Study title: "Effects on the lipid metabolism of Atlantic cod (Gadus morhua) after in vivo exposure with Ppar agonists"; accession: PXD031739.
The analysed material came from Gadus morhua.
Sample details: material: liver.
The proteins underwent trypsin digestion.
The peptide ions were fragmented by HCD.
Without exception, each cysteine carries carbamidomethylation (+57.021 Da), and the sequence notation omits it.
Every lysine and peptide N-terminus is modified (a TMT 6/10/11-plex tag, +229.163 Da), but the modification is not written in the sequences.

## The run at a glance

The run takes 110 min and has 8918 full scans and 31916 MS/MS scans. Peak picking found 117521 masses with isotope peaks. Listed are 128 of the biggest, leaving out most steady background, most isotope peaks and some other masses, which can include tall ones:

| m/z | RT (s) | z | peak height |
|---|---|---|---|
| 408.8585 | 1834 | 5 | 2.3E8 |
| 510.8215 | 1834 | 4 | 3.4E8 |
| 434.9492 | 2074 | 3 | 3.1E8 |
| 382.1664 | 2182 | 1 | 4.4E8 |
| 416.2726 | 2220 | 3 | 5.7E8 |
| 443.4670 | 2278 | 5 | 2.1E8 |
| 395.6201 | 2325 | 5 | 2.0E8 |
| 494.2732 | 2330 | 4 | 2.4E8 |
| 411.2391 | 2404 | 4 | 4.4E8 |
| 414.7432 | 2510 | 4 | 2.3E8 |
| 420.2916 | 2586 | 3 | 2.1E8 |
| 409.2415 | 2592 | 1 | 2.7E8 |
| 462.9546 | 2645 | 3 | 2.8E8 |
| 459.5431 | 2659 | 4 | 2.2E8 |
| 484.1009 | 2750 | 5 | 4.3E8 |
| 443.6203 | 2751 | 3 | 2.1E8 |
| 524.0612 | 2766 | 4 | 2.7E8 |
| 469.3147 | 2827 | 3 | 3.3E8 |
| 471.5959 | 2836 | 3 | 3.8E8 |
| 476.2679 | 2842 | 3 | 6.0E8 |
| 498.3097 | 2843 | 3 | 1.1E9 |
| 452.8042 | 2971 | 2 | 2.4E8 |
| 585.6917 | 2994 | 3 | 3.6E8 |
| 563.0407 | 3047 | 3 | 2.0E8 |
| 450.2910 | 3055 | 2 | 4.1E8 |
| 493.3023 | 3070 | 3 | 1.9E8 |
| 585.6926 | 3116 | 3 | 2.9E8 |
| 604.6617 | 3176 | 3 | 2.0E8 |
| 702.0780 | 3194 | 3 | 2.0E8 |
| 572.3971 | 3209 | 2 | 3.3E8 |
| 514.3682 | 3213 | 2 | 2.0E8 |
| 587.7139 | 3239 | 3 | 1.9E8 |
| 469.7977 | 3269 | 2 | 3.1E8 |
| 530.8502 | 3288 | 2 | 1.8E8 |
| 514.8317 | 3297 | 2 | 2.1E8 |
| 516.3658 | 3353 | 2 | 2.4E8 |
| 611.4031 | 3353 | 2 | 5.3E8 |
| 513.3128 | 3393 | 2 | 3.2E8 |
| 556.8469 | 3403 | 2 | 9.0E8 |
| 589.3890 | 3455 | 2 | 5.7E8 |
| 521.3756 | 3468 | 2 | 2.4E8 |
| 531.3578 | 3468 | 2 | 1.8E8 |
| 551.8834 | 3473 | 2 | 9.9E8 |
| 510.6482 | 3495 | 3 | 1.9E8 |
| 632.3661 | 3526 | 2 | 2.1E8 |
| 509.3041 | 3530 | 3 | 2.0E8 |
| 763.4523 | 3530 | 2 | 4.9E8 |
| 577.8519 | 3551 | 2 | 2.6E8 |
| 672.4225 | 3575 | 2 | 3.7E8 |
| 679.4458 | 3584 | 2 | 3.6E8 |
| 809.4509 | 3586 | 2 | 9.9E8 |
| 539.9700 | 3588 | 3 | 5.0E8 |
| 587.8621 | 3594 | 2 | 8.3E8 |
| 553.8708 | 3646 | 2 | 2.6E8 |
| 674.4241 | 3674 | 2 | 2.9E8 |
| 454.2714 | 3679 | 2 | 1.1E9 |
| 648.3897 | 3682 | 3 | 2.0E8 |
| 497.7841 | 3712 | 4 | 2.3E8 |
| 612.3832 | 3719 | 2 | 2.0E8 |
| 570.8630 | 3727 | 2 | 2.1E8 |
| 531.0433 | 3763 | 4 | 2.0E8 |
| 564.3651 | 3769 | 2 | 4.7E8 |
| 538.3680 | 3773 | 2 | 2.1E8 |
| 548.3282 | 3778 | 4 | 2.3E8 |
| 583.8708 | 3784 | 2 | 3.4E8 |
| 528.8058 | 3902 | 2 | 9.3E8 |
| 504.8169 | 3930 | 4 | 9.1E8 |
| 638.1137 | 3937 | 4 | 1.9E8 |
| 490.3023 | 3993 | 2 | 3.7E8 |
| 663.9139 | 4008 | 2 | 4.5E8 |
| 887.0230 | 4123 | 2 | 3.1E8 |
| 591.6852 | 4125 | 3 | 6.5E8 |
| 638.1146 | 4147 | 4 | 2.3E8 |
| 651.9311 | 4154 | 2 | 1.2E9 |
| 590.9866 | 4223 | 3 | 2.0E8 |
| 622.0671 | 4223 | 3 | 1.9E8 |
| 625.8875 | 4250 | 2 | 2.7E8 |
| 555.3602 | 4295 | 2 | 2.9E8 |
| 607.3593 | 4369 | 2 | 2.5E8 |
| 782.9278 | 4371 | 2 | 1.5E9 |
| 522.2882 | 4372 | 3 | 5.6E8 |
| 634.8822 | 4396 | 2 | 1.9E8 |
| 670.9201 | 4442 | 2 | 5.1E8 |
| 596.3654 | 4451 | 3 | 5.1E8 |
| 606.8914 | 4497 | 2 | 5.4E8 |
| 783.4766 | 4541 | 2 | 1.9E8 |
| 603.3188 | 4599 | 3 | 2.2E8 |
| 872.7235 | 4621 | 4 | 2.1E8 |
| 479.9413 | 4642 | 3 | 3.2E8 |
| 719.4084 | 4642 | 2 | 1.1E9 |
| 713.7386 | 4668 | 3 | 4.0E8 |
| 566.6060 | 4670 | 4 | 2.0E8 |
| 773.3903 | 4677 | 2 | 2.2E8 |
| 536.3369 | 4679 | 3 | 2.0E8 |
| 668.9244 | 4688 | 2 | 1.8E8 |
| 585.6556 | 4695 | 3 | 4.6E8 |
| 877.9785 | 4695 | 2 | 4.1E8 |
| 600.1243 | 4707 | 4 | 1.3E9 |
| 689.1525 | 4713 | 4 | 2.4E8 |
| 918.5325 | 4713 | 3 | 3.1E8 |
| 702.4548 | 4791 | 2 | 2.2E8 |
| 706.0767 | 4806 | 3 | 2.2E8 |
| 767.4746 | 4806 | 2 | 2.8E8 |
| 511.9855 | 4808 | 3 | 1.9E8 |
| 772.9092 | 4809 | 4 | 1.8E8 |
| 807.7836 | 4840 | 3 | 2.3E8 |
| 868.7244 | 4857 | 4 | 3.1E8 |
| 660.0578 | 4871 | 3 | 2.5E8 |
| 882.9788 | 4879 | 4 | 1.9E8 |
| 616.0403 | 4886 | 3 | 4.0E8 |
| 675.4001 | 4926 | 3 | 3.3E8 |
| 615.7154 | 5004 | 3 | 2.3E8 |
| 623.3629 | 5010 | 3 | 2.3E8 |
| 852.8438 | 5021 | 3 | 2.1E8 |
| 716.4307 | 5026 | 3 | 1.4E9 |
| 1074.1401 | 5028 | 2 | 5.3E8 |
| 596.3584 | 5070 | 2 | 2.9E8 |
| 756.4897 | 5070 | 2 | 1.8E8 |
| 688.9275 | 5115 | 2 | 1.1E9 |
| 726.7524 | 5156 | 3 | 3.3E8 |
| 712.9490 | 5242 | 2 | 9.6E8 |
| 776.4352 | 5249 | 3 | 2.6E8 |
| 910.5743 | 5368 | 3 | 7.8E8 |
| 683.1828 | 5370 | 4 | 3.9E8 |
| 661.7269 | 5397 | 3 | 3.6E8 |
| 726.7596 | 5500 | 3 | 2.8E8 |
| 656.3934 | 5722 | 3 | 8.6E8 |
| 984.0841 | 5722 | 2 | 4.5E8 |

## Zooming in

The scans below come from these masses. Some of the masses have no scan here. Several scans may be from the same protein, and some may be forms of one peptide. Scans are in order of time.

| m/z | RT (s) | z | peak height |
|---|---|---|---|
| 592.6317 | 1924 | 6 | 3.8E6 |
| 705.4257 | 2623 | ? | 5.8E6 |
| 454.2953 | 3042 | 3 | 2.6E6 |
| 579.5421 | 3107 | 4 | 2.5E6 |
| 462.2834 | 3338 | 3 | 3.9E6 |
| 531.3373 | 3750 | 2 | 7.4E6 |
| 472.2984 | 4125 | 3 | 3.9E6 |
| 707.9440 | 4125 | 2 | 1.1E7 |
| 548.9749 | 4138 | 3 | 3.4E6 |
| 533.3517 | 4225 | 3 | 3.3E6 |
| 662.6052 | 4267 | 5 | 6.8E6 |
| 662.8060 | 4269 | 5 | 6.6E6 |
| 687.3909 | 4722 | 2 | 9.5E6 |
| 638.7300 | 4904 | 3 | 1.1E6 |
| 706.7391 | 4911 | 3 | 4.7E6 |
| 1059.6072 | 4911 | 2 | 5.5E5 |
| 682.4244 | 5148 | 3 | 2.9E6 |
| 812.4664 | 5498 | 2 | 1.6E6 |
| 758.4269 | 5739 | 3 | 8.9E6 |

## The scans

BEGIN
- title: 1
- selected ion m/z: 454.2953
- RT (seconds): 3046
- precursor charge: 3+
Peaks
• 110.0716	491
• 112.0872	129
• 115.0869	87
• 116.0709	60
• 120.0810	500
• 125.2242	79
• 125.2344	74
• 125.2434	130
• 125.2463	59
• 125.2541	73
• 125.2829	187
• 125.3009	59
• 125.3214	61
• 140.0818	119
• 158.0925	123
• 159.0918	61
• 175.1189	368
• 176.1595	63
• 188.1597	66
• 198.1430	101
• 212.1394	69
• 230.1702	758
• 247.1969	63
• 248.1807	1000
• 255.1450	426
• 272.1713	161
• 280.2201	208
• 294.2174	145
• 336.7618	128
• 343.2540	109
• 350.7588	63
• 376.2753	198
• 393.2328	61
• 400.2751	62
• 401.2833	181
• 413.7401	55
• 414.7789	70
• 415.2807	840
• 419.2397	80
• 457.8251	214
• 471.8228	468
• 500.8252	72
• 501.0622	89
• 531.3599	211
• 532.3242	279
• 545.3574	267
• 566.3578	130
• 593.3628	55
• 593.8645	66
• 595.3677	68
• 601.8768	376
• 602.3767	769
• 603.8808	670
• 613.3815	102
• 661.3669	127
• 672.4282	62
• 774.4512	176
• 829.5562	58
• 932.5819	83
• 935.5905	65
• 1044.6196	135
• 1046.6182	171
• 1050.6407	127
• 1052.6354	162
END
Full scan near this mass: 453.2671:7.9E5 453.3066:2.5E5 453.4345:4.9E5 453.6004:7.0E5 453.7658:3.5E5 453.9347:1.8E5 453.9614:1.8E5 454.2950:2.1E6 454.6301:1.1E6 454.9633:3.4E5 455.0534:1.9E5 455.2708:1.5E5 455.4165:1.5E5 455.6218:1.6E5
Top hit: KIELFPR (prob. 0.99)
From: N-acyl-aliphatic-L-amino acid amidohydrolase (acy1, A0A8C5C709)
Assigned peaks:
415.2807: b_3(2+)
230.1702: whole tag
120.0810: imm(F)
471.8228: b_4(2+)
255.1450: y_2-17
175.1189: y_1
532.3242: y_4
545.3574: b_5(2+)
774.4512: y_6
272.1713: y_2
294.2174: b_1(2+)
112.0872: imm(R-17)
661.3669: y_5
158.0925: y_1-17
419.2397: y_3
350.7588: b_2(2+)
829.5562: b_3

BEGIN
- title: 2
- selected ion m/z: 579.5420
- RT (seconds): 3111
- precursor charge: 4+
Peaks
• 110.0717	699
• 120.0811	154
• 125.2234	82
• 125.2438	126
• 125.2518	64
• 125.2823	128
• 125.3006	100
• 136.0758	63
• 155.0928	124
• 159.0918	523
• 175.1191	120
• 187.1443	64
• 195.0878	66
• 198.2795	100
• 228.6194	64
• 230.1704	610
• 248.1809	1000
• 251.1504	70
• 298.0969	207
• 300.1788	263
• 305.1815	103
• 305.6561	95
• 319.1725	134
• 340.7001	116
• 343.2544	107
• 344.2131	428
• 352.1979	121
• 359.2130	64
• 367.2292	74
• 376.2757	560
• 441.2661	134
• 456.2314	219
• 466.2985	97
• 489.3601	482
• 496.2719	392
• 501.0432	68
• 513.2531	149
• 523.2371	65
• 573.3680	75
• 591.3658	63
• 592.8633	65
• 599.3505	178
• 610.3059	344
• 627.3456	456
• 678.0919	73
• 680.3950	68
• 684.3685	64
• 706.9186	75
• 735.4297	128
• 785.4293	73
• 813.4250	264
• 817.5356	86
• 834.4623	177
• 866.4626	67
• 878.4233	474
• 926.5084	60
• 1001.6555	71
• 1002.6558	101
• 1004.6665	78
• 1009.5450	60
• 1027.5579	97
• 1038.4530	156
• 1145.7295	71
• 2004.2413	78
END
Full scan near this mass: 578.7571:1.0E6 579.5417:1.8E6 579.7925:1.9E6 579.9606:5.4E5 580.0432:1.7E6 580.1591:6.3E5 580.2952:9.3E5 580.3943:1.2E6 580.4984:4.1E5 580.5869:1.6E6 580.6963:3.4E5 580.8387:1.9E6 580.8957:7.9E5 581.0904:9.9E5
Top hit: NPWWITIHCPGNPGHGSR (prob. 0.99)
From: N-acyl-aliphatic-L-amino acid amidohydrolase (acy1, A0A8C5C709)
Assigned peaks:
110.0717: imm(H)
230.1704: whole tag
159.0918: imm(W)
878.4233: y_9
627.3456: b_3
344.2131: b_1
610.3059: y_6
813.4250: b_4
456.2314: y_4
298.0969: internal HC
599.3505: a_3
1038.4530: y_10
513.2531: y_5
441.2661: b_2
319.1725: y_3
352.1979: internal TIH
175.1191: y_1
1027.5579: b_6
305.6561: y_6(2+)
785.4293: a_4
251.1504: internal IH
195.0878: internal GH
228.6194: y_4(2+)
926.5084: b_5
1009.5450: b_6-18

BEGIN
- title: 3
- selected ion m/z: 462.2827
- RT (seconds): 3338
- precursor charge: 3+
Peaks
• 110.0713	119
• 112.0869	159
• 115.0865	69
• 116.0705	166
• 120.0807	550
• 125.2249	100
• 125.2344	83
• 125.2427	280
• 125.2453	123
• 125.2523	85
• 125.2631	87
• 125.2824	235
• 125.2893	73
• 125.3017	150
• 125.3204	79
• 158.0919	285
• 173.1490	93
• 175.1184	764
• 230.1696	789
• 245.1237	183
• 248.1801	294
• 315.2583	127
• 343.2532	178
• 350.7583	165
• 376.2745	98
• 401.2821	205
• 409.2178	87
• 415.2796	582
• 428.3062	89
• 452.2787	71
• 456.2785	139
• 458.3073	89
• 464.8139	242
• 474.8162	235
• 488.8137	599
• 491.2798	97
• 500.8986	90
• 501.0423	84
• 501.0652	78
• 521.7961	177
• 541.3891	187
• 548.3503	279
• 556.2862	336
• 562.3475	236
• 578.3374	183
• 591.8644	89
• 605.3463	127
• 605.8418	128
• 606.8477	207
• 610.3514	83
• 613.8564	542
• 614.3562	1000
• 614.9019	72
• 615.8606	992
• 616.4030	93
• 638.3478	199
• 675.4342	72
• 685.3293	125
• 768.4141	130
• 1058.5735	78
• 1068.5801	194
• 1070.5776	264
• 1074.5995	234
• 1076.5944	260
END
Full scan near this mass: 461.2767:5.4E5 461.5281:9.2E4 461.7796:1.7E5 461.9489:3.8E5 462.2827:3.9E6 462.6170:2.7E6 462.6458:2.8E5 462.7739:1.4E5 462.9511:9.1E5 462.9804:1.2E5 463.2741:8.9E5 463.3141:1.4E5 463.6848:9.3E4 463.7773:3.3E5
Top hit: LKEFFSR (prob. 0.95)
From: Glucose-6-phosphate 1-dehydrogenase (g6pd, A0A8C5F6K3)
Assigned peaks:
230.1696: whole tag
175.1184: y_1
488.8137: b_4(2+)
415.2796: b_3(2+)
120.0807: imm(F)
556.2862: y_4
158.0919: y_1-17
562.3475: b_5(2+)
245.1237: y_2-17
343.2532: b_1
521.7961: y_6(2+)
350.7583: b_2(2+)
112.0869: imm(R-17)
456.2785: precursor-18(3+)
315.2583: a_1
685.3293: y_5
409.2178: y_3

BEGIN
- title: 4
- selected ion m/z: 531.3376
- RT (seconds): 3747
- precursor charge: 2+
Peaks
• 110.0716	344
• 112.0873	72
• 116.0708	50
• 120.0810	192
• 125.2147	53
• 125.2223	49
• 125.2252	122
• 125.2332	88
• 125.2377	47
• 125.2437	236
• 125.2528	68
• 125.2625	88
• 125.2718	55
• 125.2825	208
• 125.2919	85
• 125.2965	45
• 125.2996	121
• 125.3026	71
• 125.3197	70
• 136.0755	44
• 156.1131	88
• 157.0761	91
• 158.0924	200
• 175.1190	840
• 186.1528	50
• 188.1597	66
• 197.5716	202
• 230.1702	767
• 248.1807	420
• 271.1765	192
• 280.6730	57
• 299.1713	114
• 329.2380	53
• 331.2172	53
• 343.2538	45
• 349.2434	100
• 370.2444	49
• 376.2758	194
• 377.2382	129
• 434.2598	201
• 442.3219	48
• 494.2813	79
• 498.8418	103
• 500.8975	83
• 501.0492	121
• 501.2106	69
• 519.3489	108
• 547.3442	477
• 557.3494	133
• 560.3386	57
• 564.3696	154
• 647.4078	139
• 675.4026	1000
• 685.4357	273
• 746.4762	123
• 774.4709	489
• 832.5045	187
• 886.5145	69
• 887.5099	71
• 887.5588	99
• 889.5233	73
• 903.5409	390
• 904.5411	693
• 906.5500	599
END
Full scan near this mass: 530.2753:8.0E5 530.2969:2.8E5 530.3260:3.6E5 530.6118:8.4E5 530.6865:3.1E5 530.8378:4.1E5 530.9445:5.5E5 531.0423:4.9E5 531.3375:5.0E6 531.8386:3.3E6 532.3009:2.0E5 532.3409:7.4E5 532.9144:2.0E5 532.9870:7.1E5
Top hit: FGLQVLR (prob. 0.98)
From: Cytochrome P450 2D15-like (LOC115550345, A0A8C5AL15)
Assigned peaks:
675.4026: b_4
175.1190: y_1
230.1702: whole tag
774.4709: b_5
547.3442: b_3
685.4357: y_6
434.2598: b_2
158.0924: y_1-17
120.0810: imm(F)
271.1765: y_2-17
647.4078: a_4
377.2382: b_1
746.4762: a_5
299.1713: internal GLQ
519.3489: a_3
349.2434: a_1
887.5588: b_6
112.0873: imm(R-17)
370.2444: y_3-17

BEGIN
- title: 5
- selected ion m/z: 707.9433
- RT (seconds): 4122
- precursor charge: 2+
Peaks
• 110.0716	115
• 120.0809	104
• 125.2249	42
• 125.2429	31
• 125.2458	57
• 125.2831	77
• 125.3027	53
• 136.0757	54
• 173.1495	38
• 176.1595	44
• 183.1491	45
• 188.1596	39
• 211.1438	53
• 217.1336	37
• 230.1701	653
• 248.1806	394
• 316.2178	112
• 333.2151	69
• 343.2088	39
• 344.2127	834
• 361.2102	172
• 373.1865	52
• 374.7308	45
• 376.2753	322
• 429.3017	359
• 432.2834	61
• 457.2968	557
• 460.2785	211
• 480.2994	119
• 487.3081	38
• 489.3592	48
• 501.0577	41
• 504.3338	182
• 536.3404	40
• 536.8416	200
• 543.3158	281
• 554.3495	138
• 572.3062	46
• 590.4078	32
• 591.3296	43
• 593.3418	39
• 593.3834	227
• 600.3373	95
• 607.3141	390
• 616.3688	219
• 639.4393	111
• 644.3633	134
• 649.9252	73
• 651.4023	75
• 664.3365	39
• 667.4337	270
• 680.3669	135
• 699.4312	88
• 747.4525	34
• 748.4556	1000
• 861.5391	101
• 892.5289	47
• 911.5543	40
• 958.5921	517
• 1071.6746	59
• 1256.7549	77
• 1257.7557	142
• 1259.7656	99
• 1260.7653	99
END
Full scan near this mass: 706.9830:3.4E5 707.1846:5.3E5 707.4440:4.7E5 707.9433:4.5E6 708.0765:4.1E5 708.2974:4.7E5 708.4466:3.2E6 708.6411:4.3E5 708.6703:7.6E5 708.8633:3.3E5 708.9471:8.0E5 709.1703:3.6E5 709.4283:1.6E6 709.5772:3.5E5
Top hit: NLPLPFQK (prob. 0.99)
From: Cytochrome P450 2D15-like (LOC115550345, A0A8C5AL15)
Assigned peaks:
748.4556: y_4
344.2127: b_1
230.1701: whole tag
457.2968: b_2
958.5921: y_6
429.3017: a_2
376.2753: y_1
667.4337: b_4
504.3338: y_2
554.3495: b_3
316.2178: a_1
639.4393: a_4
120.0809: imm(F)
861.5391: y_5
699.4312: precursor-17(2+)
651.4023: y_3
1071.6746: y_7
211.1438: internal LP
373.1865: internal PFQ
183.1491: internal LP-28
374.7308: y_4(2+)
911.5543: b_6
536.3404: y_7(2+)
487.3081: y_2-17
747.4525: b_5-17

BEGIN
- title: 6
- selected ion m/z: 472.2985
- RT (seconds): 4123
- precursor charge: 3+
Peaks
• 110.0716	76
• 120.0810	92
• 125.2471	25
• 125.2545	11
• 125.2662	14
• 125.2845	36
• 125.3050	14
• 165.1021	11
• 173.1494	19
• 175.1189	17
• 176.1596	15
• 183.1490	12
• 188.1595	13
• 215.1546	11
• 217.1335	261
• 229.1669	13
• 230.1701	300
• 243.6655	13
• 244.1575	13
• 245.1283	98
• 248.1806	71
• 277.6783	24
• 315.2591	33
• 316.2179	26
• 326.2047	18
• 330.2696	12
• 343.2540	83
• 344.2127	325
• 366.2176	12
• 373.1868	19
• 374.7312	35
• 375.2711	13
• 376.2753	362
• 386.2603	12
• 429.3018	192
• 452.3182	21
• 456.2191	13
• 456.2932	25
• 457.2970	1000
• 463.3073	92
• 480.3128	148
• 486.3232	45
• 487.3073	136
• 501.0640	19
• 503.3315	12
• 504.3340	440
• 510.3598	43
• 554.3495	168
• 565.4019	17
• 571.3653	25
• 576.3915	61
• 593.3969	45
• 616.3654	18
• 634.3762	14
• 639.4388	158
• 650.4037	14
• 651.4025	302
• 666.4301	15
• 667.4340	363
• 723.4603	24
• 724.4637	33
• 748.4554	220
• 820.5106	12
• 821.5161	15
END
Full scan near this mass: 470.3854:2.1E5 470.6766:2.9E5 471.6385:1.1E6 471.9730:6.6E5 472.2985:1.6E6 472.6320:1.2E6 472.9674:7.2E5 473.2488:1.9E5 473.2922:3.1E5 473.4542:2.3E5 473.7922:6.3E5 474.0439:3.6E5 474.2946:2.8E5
Same neutral mass as scan 5, in a different charge state and at about the same time. Shared peaks include scan 5's b_2, b_3, b_4, y_1, y_2, y_3, y_4 and y_4(2+).
Top hit: NLPLPFQK (prob. 0.99)
From: Cytochrome P450 2D15-like (LOC115550345, A0A8C5AL15)
Assigned peaks:
457.2970: b_2
504.3340: y_2
667.4340: b_4
376.2753: y_1
344.2127: b_1
651.4025: y_3
230.1701: whole tag
217.1335: internal PF-28
748.4554: y_4
429.3018: a_2
554.3495: b_3
639.4388: a_4
487.3073: y_2-17
245.1283: internal PF
120.0810: imm(F)
486.3232: y_2-18
374.7312: y_4(2+)
316.2179: a_1
373.1868: internal PFQ
326.2047: y_3(2+)
634.3762: y_3-17
650.4037: b_4-17
244.1575: y_2-17(2+)
366.2176: y_4-17(2+)
Likely co-fragmented peptide: IHIPFISK (3+), giving y_2 463.3073, b_2 480.3128, y_3 576.3915, b_3 593.3969, y_4 723.4603, y_5 820.5106

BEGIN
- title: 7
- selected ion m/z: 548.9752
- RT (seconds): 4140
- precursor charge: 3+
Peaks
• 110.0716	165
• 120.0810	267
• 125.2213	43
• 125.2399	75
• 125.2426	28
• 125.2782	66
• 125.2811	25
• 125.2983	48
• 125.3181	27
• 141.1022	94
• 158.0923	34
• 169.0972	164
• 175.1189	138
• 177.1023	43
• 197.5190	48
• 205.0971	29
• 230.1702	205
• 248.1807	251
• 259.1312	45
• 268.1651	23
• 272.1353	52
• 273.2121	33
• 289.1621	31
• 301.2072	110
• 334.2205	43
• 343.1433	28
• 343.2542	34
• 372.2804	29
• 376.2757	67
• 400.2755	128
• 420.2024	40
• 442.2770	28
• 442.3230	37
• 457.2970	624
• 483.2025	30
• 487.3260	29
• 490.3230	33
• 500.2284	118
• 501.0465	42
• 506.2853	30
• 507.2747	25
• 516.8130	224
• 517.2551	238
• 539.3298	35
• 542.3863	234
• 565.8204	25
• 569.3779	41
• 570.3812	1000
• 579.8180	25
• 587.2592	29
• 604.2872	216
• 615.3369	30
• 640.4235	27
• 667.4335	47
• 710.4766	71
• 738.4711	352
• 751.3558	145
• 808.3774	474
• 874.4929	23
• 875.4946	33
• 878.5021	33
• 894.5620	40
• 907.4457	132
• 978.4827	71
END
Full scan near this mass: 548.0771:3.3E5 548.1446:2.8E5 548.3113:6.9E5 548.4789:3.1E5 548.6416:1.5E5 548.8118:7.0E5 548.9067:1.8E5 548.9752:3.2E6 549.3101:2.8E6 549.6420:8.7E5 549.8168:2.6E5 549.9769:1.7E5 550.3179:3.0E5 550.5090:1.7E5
Top hit: AVGIPAVGFSPMNR (prob. 0.99)
From: N-acyl-aliphatic-L-amino acid amidohydrolase (acy1, A0A8C5C709)
Assigned peaks:
570.3812: b_4
457.2970: b_3
808.3774: y_7
738.4711: b_6
120.0810: imm(F)
517.2551: y_4
542.3863: a_4
604.2872: y_5
230.1702: whole tag
169.0972: internal PA
751.3558: y_6
175.1189: y_1
907.4457: y_8
400.2755: b_2
500.2284: y_4-17
301.2072: b_1
141.1022: internal PA-28
978.4827: y_9
710.4766: a_6
272.1353: y_2-17
667.4335: b_5
259.1312: y_4(2+)
177.1023: internal GF-28
420.2024: y_3
894.5620: b_8
158.0923: y_1-17
273.2121: a_1
289.1621: y_2
372.2804: a_2
205.0971: internal GF
587.2592: y_5-17
343.1433: internal PMN
268.1651: internal GIP

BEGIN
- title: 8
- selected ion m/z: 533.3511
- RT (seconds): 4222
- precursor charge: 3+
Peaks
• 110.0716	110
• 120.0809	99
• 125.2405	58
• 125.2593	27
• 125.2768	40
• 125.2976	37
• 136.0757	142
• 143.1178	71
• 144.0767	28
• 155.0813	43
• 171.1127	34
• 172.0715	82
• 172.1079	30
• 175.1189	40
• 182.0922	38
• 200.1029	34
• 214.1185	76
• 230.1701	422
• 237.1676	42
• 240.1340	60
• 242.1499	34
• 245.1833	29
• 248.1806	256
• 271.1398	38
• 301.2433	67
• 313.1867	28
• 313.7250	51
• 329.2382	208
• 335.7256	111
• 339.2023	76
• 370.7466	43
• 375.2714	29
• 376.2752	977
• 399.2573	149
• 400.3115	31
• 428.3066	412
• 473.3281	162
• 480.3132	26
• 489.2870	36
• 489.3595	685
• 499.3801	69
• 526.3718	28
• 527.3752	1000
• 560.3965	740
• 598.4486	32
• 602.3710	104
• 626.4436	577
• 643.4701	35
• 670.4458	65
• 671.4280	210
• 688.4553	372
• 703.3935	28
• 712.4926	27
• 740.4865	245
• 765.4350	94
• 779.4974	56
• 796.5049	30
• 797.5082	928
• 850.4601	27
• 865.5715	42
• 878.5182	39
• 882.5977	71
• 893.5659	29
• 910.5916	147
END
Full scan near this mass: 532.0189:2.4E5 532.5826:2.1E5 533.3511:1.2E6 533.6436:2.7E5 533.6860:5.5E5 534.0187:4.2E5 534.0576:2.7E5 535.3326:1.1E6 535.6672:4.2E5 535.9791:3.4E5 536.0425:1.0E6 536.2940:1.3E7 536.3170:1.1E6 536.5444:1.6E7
Top hit: VVVVNGLQALK (prob. 0.99)
From: Cytochrome P450 2D15-like (LOC115550345, A0A8C5AL15)
Assigned peaks:
527.3752: b_3
376.2752: y_1
797.5082: b_6
560.3965: y_3
489.3595: y_2
626.4436: b_4
230.1701: whole tag
428.3066: b_2
688.4553: y_4
740.4865: b_5
671.4280: y_4-17
329.2382: b_1
910.5916: b_7
172.0715: internal NG
214.1185: internal VN
143.1178: internal GL-28
882.5977: a_7
499.3801: a_3
301.2433: a_1
670.4458: y_4-18
779.4974: b_6-18
271.1398: internal VNG
171.1127: internal GL
200.1029: internal QA
242.1499: internal LQ
598.4486: a_4
400.3115: a_2
172.1079: internal QA-28
245.1833: y_2(2+)
893.5659: b_7-17
313.1867: internal VVN
144.0767: internal NG-28
712.4926: a_5

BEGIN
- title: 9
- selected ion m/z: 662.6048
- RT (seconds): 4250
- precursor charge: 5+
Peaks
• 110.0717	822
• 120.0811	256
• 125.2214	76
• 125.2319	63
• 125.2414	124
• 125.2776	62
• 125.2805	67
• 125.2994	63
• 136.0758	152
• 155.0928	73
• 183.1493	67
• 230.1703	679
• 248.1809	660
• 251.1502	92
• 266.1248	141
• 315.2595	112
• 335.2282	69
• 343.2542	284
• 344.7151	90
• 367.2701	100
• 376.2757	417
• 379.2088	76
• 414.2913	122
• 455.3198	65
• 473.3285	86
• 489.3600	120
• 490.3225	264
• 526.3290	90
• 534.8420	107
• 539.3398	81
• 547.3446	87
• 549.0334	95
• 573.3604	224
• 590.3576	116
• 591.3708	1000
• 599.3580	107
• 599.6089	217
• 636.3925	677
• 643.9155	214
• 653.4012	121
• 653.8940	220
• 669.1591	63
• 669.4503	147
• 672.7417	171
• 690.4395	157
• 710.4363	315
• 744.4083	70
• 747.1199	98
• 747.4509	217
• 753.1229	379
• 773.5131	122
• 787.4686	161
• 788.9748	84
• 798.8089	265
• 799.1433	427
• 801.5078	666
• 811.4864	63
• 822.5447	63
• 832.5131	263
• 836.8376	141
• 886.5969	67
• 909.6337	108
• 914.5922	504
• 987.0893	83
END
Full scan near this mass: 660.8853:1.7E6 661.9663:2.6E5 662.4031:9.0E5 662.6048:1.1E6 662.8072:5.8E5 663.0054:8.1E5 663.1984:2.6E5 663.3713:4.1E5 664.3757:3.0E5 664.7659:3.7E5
Top hit: IFTPILHQIENEKPKPVPYK isolated at M+1 (prob. 0.95)
From: Glucose-6-phosphate 1-dehydrogenase (g6pd, A0A8C5F6K3)
Assigned peaks:
591.3708: b_3
110.0717: imm(H)
230.1703: whole tag
636.3925: y_3
801.5078: b_5
914.5922: b_6
799.1433: y_14(3+)+i
376.2757: y_1
753.1229: y_13(3+)
710.4363: y_12(3+)
343.2542: b_1
798.8089: y_14(3+)
490.3225: b_2
832.5131: y_5
120.0811: imm(F)
573.3604: b_3-18
643.9155: y_7(2+)
672.7417: y_11(3+)
136.0758: imm(Y)
266.1248: internal HQ
773.5131: a_5
590.3576: b_8(2+)
315.2595: a_1
909.6337: internal KPKP
251.1502: internal LH
526.3290: b_7(2+)
539.3398: y_2
379.2088: internal LHQ
886.5969: a_6
455.3198: internal KP
822.5447: y_8(2+)

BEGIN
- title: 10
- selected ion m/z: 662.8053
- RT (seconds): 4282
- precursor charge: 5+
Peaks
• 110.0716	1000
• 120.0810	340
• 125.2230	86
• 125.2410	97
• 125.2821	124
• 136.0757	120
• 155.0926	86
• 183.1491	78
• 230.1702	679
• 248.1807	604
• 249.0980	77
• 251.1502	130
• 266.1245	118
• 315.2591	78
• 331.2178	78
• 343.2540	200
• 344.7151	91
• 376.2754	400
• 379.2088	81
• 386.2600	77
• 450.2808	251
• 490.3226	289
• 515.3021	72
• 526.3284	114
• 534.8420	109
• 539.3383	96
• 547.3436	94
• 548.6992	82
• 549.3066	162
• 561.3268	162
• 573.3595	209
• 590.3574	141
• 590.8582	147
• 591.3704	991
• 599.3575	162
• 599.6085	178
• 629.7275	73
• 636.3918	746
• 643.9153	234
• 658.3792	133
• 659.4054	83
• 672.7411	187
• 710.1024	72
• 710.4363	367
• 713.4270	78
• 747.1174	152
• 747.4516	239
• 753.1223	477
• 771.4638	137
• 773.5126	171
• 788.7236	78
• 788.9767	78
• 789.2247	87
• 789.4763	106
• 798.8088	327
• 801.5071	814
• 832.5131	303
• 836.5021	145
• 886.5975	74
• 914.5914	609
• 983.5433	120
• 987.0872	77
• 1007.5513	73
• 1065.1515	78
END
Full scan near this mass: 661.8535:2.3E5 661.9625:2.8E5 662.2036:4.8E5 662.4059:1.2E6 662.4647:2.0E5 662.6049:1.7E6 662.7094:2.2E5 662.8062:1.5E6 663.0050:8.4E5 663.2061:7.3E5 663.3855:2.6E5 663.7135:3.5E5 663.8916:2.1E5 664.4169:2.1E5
Top hit: IFTPILHQIENEKPKPVPYK isolated at M+2 (prob. 0.98)
From: Glucose-6-phosphate 1-dehydrogenase (g6pd, A0A8C5F6K3)
Assigned peaks:
110.0716: imm(H)
591.3704: b_3
801.5071: b_5
636.3918: y_3
230.1702: whole tag
914.5914: b_6
753.1223: y_13(3+)
376.2754: y_1
710.4363: y_12(3+)
120.0810: imm(F)
798.8088: y_14(3+)
832.5131: y_5
490.3226: b_2
643.9153: y_7(2+)
573.3595: b_3-18
343.2540: b_1
672.7411: y_11(3+)
773.5126: a_5
590.8582: b_8(2+)+i
836.5021: y_15(3+)
590.3574: b_8(2+)
251.1502: internal LH
136.0757: imm(Y)
266.1245: internal HQ
526.3284: b_7(2+)
539.3383: y_2
548.6992: y_8(3+)
379.2088: internal LHQ
315.2591: a_1
1065.1515: y_12(2+)
886.5975: a_6
629.7275: y_10(3+)

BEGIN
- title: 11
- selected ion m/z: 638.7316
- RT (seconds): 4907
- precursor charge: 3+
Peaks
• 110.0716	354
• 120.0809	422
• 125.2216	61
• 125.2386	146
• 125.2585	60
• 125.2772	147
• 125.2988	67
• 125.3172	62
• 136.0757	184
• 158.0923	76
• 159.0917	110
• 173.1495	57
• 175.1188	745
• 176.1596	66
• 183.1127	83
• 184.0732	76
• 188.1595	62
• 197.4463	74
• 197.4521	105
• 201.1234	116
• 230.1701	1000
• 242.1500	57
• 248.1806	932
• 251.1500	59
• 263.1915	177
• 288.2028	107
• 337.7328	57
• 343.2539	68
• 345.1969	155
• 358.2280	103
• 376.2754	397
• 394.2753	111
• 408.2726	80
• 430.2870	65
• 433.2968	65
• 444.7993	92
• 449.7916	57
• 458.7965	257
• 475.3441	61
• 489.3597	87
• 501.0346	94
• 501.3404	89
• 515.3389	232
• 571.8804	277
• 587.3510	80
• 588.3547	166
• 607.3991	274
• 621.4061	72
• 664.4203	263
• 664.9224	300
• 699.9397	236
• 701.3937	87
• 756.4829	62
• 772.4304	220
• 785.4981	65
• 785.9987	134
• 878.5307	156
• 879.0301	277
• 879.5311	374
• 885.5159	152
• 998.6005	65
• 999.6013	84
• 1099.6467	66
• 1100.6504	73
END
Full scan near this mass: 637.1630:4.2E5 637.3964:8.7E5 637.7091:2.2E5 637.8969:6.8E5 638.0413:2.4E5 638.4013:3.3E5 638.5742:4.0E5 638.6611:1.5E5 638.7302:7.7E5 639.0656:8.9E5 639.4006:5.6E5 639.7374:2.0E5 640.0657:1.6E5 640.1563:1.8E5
Top hit: DKLTLLANALLDR (prob. 0.99)
From: SPG7 matrix AAA peptidase subunit, paraplegin (spg7, A0A8C5CNF4)
Assigned peaks:
230.1701: whole tag
175.1188: y_1
664.9224: b_8(2+)+i
571.8804: b_6(2+)
607.3991: b_7(2+)
664.4203: b_8(2+)
458.7965: b_4(2+)
699.9397: b_9(2+)
515.3389: b_5(2+)
772.4304: y_7
345.1969: b_1
885.5159: y_8
701.3937: y_6
408.2726: b_3(2+)
587.3510: y_5
158.0923: y_1-17
1100.6504: y_10+i
1099.6467: y_10
785.4981: y_12(2+)
998.6005: y_9
756.4829: b_10(2+)
449.7916: b_4-18(2+)

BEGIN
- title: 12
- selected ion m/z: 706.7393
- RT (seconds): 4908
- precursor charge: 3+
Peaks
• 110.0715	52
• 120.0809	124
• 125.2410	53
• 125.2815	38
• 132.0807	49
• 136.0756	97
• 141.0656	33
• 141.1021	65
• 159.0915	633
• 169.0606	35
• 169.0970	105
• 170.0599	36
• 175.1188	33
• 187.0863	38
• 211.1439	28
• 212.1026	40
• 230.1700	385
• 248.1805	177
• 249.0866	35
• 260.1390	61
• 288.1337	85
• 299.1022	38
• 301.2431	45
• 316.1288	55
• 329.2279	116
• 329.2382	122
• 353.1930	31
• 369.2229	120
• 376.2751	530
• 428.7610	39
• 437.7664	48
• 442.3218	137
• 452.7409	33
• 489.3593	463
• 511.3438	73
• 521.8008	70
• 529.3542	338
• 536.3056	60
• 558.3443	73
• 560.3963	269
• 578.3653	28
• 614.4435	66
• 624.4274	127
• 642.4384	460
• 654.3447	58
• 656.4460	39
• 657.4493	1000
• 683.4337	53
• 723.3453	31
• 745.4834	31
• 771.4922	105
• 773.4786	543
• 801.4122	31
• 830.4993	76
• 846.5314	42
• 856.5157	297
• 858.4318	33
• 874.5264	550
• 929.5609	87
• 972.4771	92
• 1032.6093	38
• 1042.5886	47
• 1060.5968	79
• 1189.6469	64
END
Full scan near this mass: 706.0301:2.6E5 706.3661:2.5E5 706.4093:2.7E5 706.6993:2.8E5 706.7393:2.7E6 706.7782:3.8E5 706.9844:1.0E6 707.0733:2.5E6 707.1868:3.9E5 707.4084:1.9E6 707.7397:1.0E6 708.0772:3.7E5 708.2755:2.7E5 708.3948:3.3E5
Top hit: VLSIMTWEGTNPALK (prob. 0.99)
From: N-acyl-aliphatic-L-amino acid amidohydrolase (acy1, A0A8C5C709)
Assigned peaks:
657.4493: y_4
159.0915: imm(W)
874.5264: b_6
773.4786: b_5
376.2751: y_1
489.3593: y_2
642.4384: b_4
230.1700: whole tag
529.3542: b_3
856.5157: b_6-18
560.3963: y_3
442.3218: b_2
624.4274: b_4-18
329.2382: b_1
329.2279: y_4(2+)
771.4922: y_5
169.0970: internal PA
929.5609: y_7
288.1337: internal TW
1060.5968: b_7
511.3438: b_3-18
614.4435: a_4
141.1021: internal PA-28
1189.6469: b_8
260.1390: internal TW-28
316.1288: internal WE
1042.5886: b_7-18
301.2431: a_1
846.5314: a_6
212.1026: internal NP
1032.6093: a_7
745.4834: a_5

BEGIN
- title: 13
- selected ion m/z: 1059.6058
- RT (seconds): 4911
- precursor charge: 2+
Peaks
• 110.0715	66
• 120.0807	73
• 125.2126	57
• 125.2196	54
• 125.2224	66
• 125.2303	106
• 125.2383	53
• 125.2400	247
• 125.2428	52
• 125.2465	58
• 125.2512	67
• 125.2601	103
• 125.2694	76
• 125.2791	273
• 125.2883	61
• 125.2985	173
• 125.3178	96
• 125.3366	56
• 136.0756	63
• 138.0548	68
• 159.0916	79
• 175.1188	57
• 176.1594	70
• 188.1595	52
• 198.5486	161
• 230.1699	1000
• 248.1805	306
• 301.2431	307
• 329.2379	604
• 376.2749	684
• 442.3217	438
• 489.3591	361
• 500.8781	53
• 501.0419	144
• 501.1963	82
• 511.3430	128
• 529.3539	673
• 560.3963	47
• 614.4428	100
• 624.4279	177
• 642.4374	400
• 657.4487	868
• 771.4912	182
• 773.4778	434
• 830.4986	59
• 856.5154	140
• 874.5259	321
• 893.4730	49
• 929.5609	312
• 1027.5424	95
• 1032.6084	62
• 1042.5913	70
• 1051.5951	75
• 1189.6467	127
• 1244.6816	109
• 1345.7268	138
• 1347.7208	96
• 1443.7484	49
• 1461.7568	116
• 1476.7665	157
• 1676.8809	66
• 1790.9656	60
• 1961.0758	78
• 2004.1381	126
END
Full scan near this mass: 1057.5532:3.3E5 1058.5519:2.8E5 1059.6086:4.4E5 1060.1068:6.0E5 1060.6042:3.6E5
The same neutral mass as scan 12, at another charge and at about the same time. Recurring here: that scan's b_6, b_8, y_1, y_2, y_3, y_4, y_5 and y_7.
Top hit: VLSIMTWEGTNPALK (prob. 0.99)
From: N-acyl-aliphatic-L-amino acid amidohydrolase (acy1, A0A8C5C709)
Assigned peaks:
230.1699: whole tag
657.4487: y_4
376.2749: y_1
529.3539: b_3
329.2379: b_1
442.3217: b_2
773.4778: b_5
642.4374: b_4
489.3591: y_2
874.5259: b_6
929.5609: y_7
301.2431: a_1
771.4912: y_5
624.4279: b_4-18
1476.7665: y_11
856.5154: b_6-18
1345.7268: y_10
511.3430: b_3-18
1189.6467: b_8
1461.7568: b_11
1244.6816: y_9
614.4428: a_4
1347.7208: b_10
159.0916: imm(W)
1042.5913: b_7-18
1676.8809: y_13
1443.7484: b_11-18
560.3963: y_3

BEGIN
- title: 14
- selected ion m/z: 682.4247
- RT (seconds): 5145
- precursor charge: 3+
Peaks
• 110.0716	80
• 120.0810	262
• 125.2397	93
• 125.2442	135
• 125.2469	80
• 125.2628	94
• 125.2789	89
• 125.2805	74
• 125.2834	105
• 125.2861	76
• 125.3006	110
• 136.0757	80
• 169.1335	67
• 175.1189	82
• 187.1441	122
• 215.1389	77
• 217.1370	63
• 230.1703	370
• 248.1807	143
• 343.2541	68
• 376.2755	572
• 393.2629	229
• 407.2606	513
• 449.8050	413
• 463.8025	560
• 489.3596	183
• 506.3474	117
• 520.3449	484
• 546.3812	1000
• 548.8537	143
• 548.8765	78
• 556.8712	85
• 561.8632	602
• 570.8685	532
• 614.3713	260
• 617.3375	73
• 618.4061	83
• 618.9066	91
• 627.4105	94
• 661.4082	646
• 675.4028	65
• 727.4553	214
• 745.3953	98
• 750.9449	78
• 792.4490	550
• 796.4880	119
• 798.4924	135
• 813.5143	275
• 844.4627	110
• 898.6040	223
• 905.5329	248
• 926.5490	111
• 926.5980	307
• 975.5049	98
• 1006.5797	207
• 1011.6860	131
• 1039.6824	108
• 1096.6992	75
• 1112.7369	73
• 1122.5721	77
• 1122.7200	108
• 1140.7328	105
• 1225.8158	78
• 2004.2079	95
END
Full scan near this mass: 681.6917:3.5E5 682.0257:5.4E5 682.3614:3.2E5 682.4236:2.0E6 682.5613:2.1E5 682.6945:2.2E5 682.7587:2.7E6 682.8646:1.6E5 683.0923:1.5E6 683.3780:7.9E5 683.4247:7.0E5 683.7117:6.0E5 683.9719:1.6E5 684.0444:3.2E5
Top hit: RIVSQLLTLMDGLK (prob. 0.99)
From: Transitional endoplasmic reticulum ATPase (vcp, A0A8C5AAD0)
Assigned peaks:
546.3812: y_3
661.4082: y_4
561.8632: b_8-18(2+)
376.2755: y_1
463.8025: b_6(2+)
792.4490: y_5
570.8685: b_8(2+)
407.2606: b_5(2+)
520.3449: b_7(2+)
230.1703: whole tag
926.5980: b_6
813.5143: b_5
905.5329: y_6
898.6040: a_6
1006.5797: y_7
489.3596: y_2
1011.6860: a_7
187.1441: internal LT-28
796.4880: b_5-17
1039.6824: b_7
1122.7200: b_8-18
1140.7328: b_8
627.4105: b_9(2+)
618.9066: b_9-18(2+)+i
618.4061: b_9-18(2+)
215.1389: internal LT
1112.7369: a_8
Likely co-fragmented peptide: IVGDLAQFMVQNNLTR (3+), giving y_1 175.1189, b_4 614.3713, y_5 617.3375, b_5 727.4553, y_6 745.3953, b_6 798.4924, y_7 844.4627, b_7 926.5490, y_8 975.5049, y_9 1122.5721

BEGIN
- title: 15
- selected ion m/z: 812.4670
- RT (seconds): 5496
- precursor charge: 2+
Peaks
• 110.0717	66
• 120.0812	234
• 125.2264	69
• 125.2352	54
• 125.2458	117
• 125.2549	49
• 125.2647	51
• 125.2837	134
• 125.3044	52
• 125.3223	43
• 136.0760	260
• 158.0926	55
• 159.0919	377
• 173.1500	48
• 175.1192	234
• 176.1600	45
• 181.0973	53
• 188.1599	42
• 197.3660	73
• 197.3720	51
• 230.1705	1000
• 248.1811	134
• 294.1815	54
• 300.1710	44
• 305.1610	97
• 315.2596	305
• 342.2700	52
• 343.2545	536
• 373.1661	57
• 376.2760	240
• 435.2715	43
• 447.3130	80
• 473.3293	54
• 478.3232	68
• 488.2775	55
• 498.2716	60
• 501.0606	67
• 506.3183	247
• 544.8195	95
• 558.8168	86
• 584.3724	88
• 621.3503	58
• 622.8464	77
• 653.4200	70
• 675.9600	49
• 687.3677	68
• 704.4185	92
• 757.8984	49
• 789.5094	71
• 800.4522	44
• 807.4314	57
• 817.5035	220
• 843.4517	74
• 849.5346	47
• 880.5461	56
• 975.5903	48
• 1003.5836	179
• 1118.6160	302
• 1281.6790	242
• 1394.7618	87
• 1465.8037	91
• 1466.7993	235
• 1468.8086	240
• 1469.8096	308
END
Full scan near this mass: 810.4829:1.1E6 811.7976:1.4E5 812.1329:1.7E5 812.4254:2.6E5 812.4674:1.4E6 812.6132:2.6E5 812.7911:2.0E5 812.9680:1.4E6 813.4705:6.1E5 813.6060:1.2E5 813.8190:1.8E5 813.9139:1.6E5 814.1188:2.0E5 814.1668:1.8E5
Top hit: IYPTLWWLFR (prob. 0.99)
From: Glucose-6-phosphate 1-dehydrogenase (g6pd, A0A8C5F6K3)
Assigned peaks:
230.1705: whole tag
343.2545: b_1
159.0919: imm(W)
315.2596: a_1
1118.6160: y_8
136.0760: imm(Y)
506.3183: b_2
1281.6790: y_9
175.1192: y_1
120.0812: imm(F)
817.5035: b_5
1003.5836: b_6
305.1610: y_2-17
704.4185: b_4
789.5094: a_5
478.3232: a_2
498.2716: internal PTLW
621.3503: y_4
373.1661: internal WW
807.4314: y_5
158.0926: y_1-17
975.5903: a_6
300.1710: internal LW
435.2715: y_3

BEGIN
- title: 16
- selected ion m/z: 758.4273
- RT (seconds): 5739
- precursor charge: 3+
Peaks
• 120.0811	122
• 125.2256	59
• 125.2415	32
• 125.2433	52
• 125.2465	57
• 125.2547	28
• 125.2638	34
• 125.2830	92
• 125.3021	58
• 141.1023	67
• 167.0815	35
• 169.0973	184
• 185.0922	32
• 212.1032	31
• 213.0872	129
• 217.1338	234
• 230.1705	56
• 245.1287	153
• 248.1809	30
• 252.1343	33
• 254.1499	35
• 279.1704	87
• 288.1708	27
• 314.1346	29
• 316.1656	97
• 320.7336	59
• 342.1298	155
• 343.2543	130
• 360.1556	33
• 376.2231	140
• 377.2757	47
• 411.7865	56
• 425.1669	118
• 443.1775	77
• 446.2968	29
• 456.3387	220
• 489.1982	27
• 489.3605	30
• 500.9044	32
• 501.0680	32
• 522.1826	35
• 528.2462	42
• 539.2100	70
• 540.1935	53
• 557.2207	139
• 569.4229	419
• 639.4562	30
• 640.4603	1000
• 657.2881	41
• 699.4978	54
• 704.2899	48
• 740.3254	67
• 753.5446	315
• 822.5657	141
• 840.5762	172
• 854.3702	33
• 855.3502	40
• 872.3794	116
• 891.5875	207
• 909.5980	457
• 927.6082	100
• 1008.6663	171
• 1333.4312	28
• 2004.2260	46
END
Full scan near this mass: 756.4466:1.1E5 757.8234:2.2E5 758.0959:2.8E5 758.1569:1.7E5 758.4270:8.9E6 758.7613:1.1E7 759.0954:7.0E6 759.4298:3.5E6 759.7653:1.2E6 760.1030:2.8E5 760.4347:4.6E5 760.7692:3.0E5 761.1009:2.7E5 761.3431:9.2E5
Top hit: LILALSSVPAFPDETNPFL (prob. 0.99)
From: N-acyl-aliphatic-L-amino acid amidohydrolase (acy1, A0A8C5C709)
Assigned peaks:
640.4603: b_4
909.5980: b_7-18
569.4229: b_3
753.5446: b_5
217.1338: internal FP-28
456.3387: b_2
169.0973: internal PA
840.5762: b_6
1008.6663: b_8-18
342.1298: internal PDE
245.1287: internal FP
822.5657: b_6-18
376.2231: y_3
557.2207: internal PDETN
343.2543: b_1
213.0872: internal PD
120.0811: imm(F)
927.6082: b_7
316.1656: internal PAF
279.1704: y_2
443.1775: internal PDET
141.1023: internal PA-28
230.1705: whole tag
528.2462: internal PAFPD
657.2881: internal PAFPDE
360.1556: internal FPD
185.0922: internal PD-28
212.1032: internal NP
489.1982: internal FPDE

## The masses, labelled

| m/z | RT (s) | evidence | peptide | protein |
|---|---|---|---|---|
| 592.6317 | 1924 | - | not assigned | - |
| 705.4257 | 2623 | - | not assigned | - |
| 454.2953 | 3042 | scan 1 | KIELFPR | acy1 |
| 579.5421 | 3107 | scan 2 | NPWWITIHCPGNPGHGSR | acy1 |
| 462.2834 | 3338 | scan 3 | LKEFFSR | g6pd |
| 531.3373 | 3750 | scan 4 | FGLQVLR | Cytochrome P450 2D15-like (A0A8C5AL15) |
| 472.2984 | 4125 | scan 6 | NLPLPFQK | Cytochrome P450 2D15-like (A0A8C5AL15) |
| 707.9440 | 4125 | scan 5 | NLPLPFQK | Cytochrome P450 2D15-like (A0A8C5AL15) |
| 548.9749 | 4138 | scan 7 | AVGIPAVGFSPMNR | acy1 |
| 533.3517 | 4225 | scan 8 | VVVVNGLQALK | Cytochrome P450 2D15-like (A0A8C5AL15) |
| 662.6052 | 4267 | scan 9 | IFTPILHQIENEKPKPVPYK isolated at M+1 | g6pd |
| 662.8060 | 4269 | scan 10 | IFTPILHQIENEKPKPVPYK isolated at M+2 | g6pd |
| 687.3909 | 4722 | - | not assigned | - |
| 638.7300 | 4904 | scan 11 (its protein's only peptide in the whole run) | DKLTLLANALLDR | spg7 (rests on one peptide) |
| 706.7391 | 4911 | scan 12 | VLSIMTWEGTNPALK | acy1 |
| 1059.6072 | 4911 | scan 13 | VLSIMTWEGTNPALK | acy1 |
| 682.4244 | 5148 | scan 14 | RIVSQLLTLMDGLK | vcp |
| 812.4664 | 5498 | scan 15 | IYPTLWWLFR | g6pd |
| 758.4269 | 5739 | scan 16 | LILALSSVPAFPDETNPFL | acy1 |

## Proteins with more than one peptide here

- Scans 1, 2, 7, 12, 13 and 16: 5 peptides of N-acyl-aliphatic-L-amino acid amidohydrolase (acy1, A0A8C5C709). These scans cover residues 104-110, 112-126, 245-262, 407-420 and 447-465 of its 465 residues.
- Scans 3, 9, 10 and 15: 3 peptides of Glucose-6-phosphate 1-dehydrogenase (g6pd, A0A8C5F6K3). These scans cover residues 46-55, 96-102 and 462-481 of its 513 residues.
- Scans 4, 5, 6 and 8: 3 peptides of Cytochrome P450 2D15-like (LOC115550345, A0A8C5AL15). These scans cover residues 72-82, 129-135 and 227-234 of its 494 residues.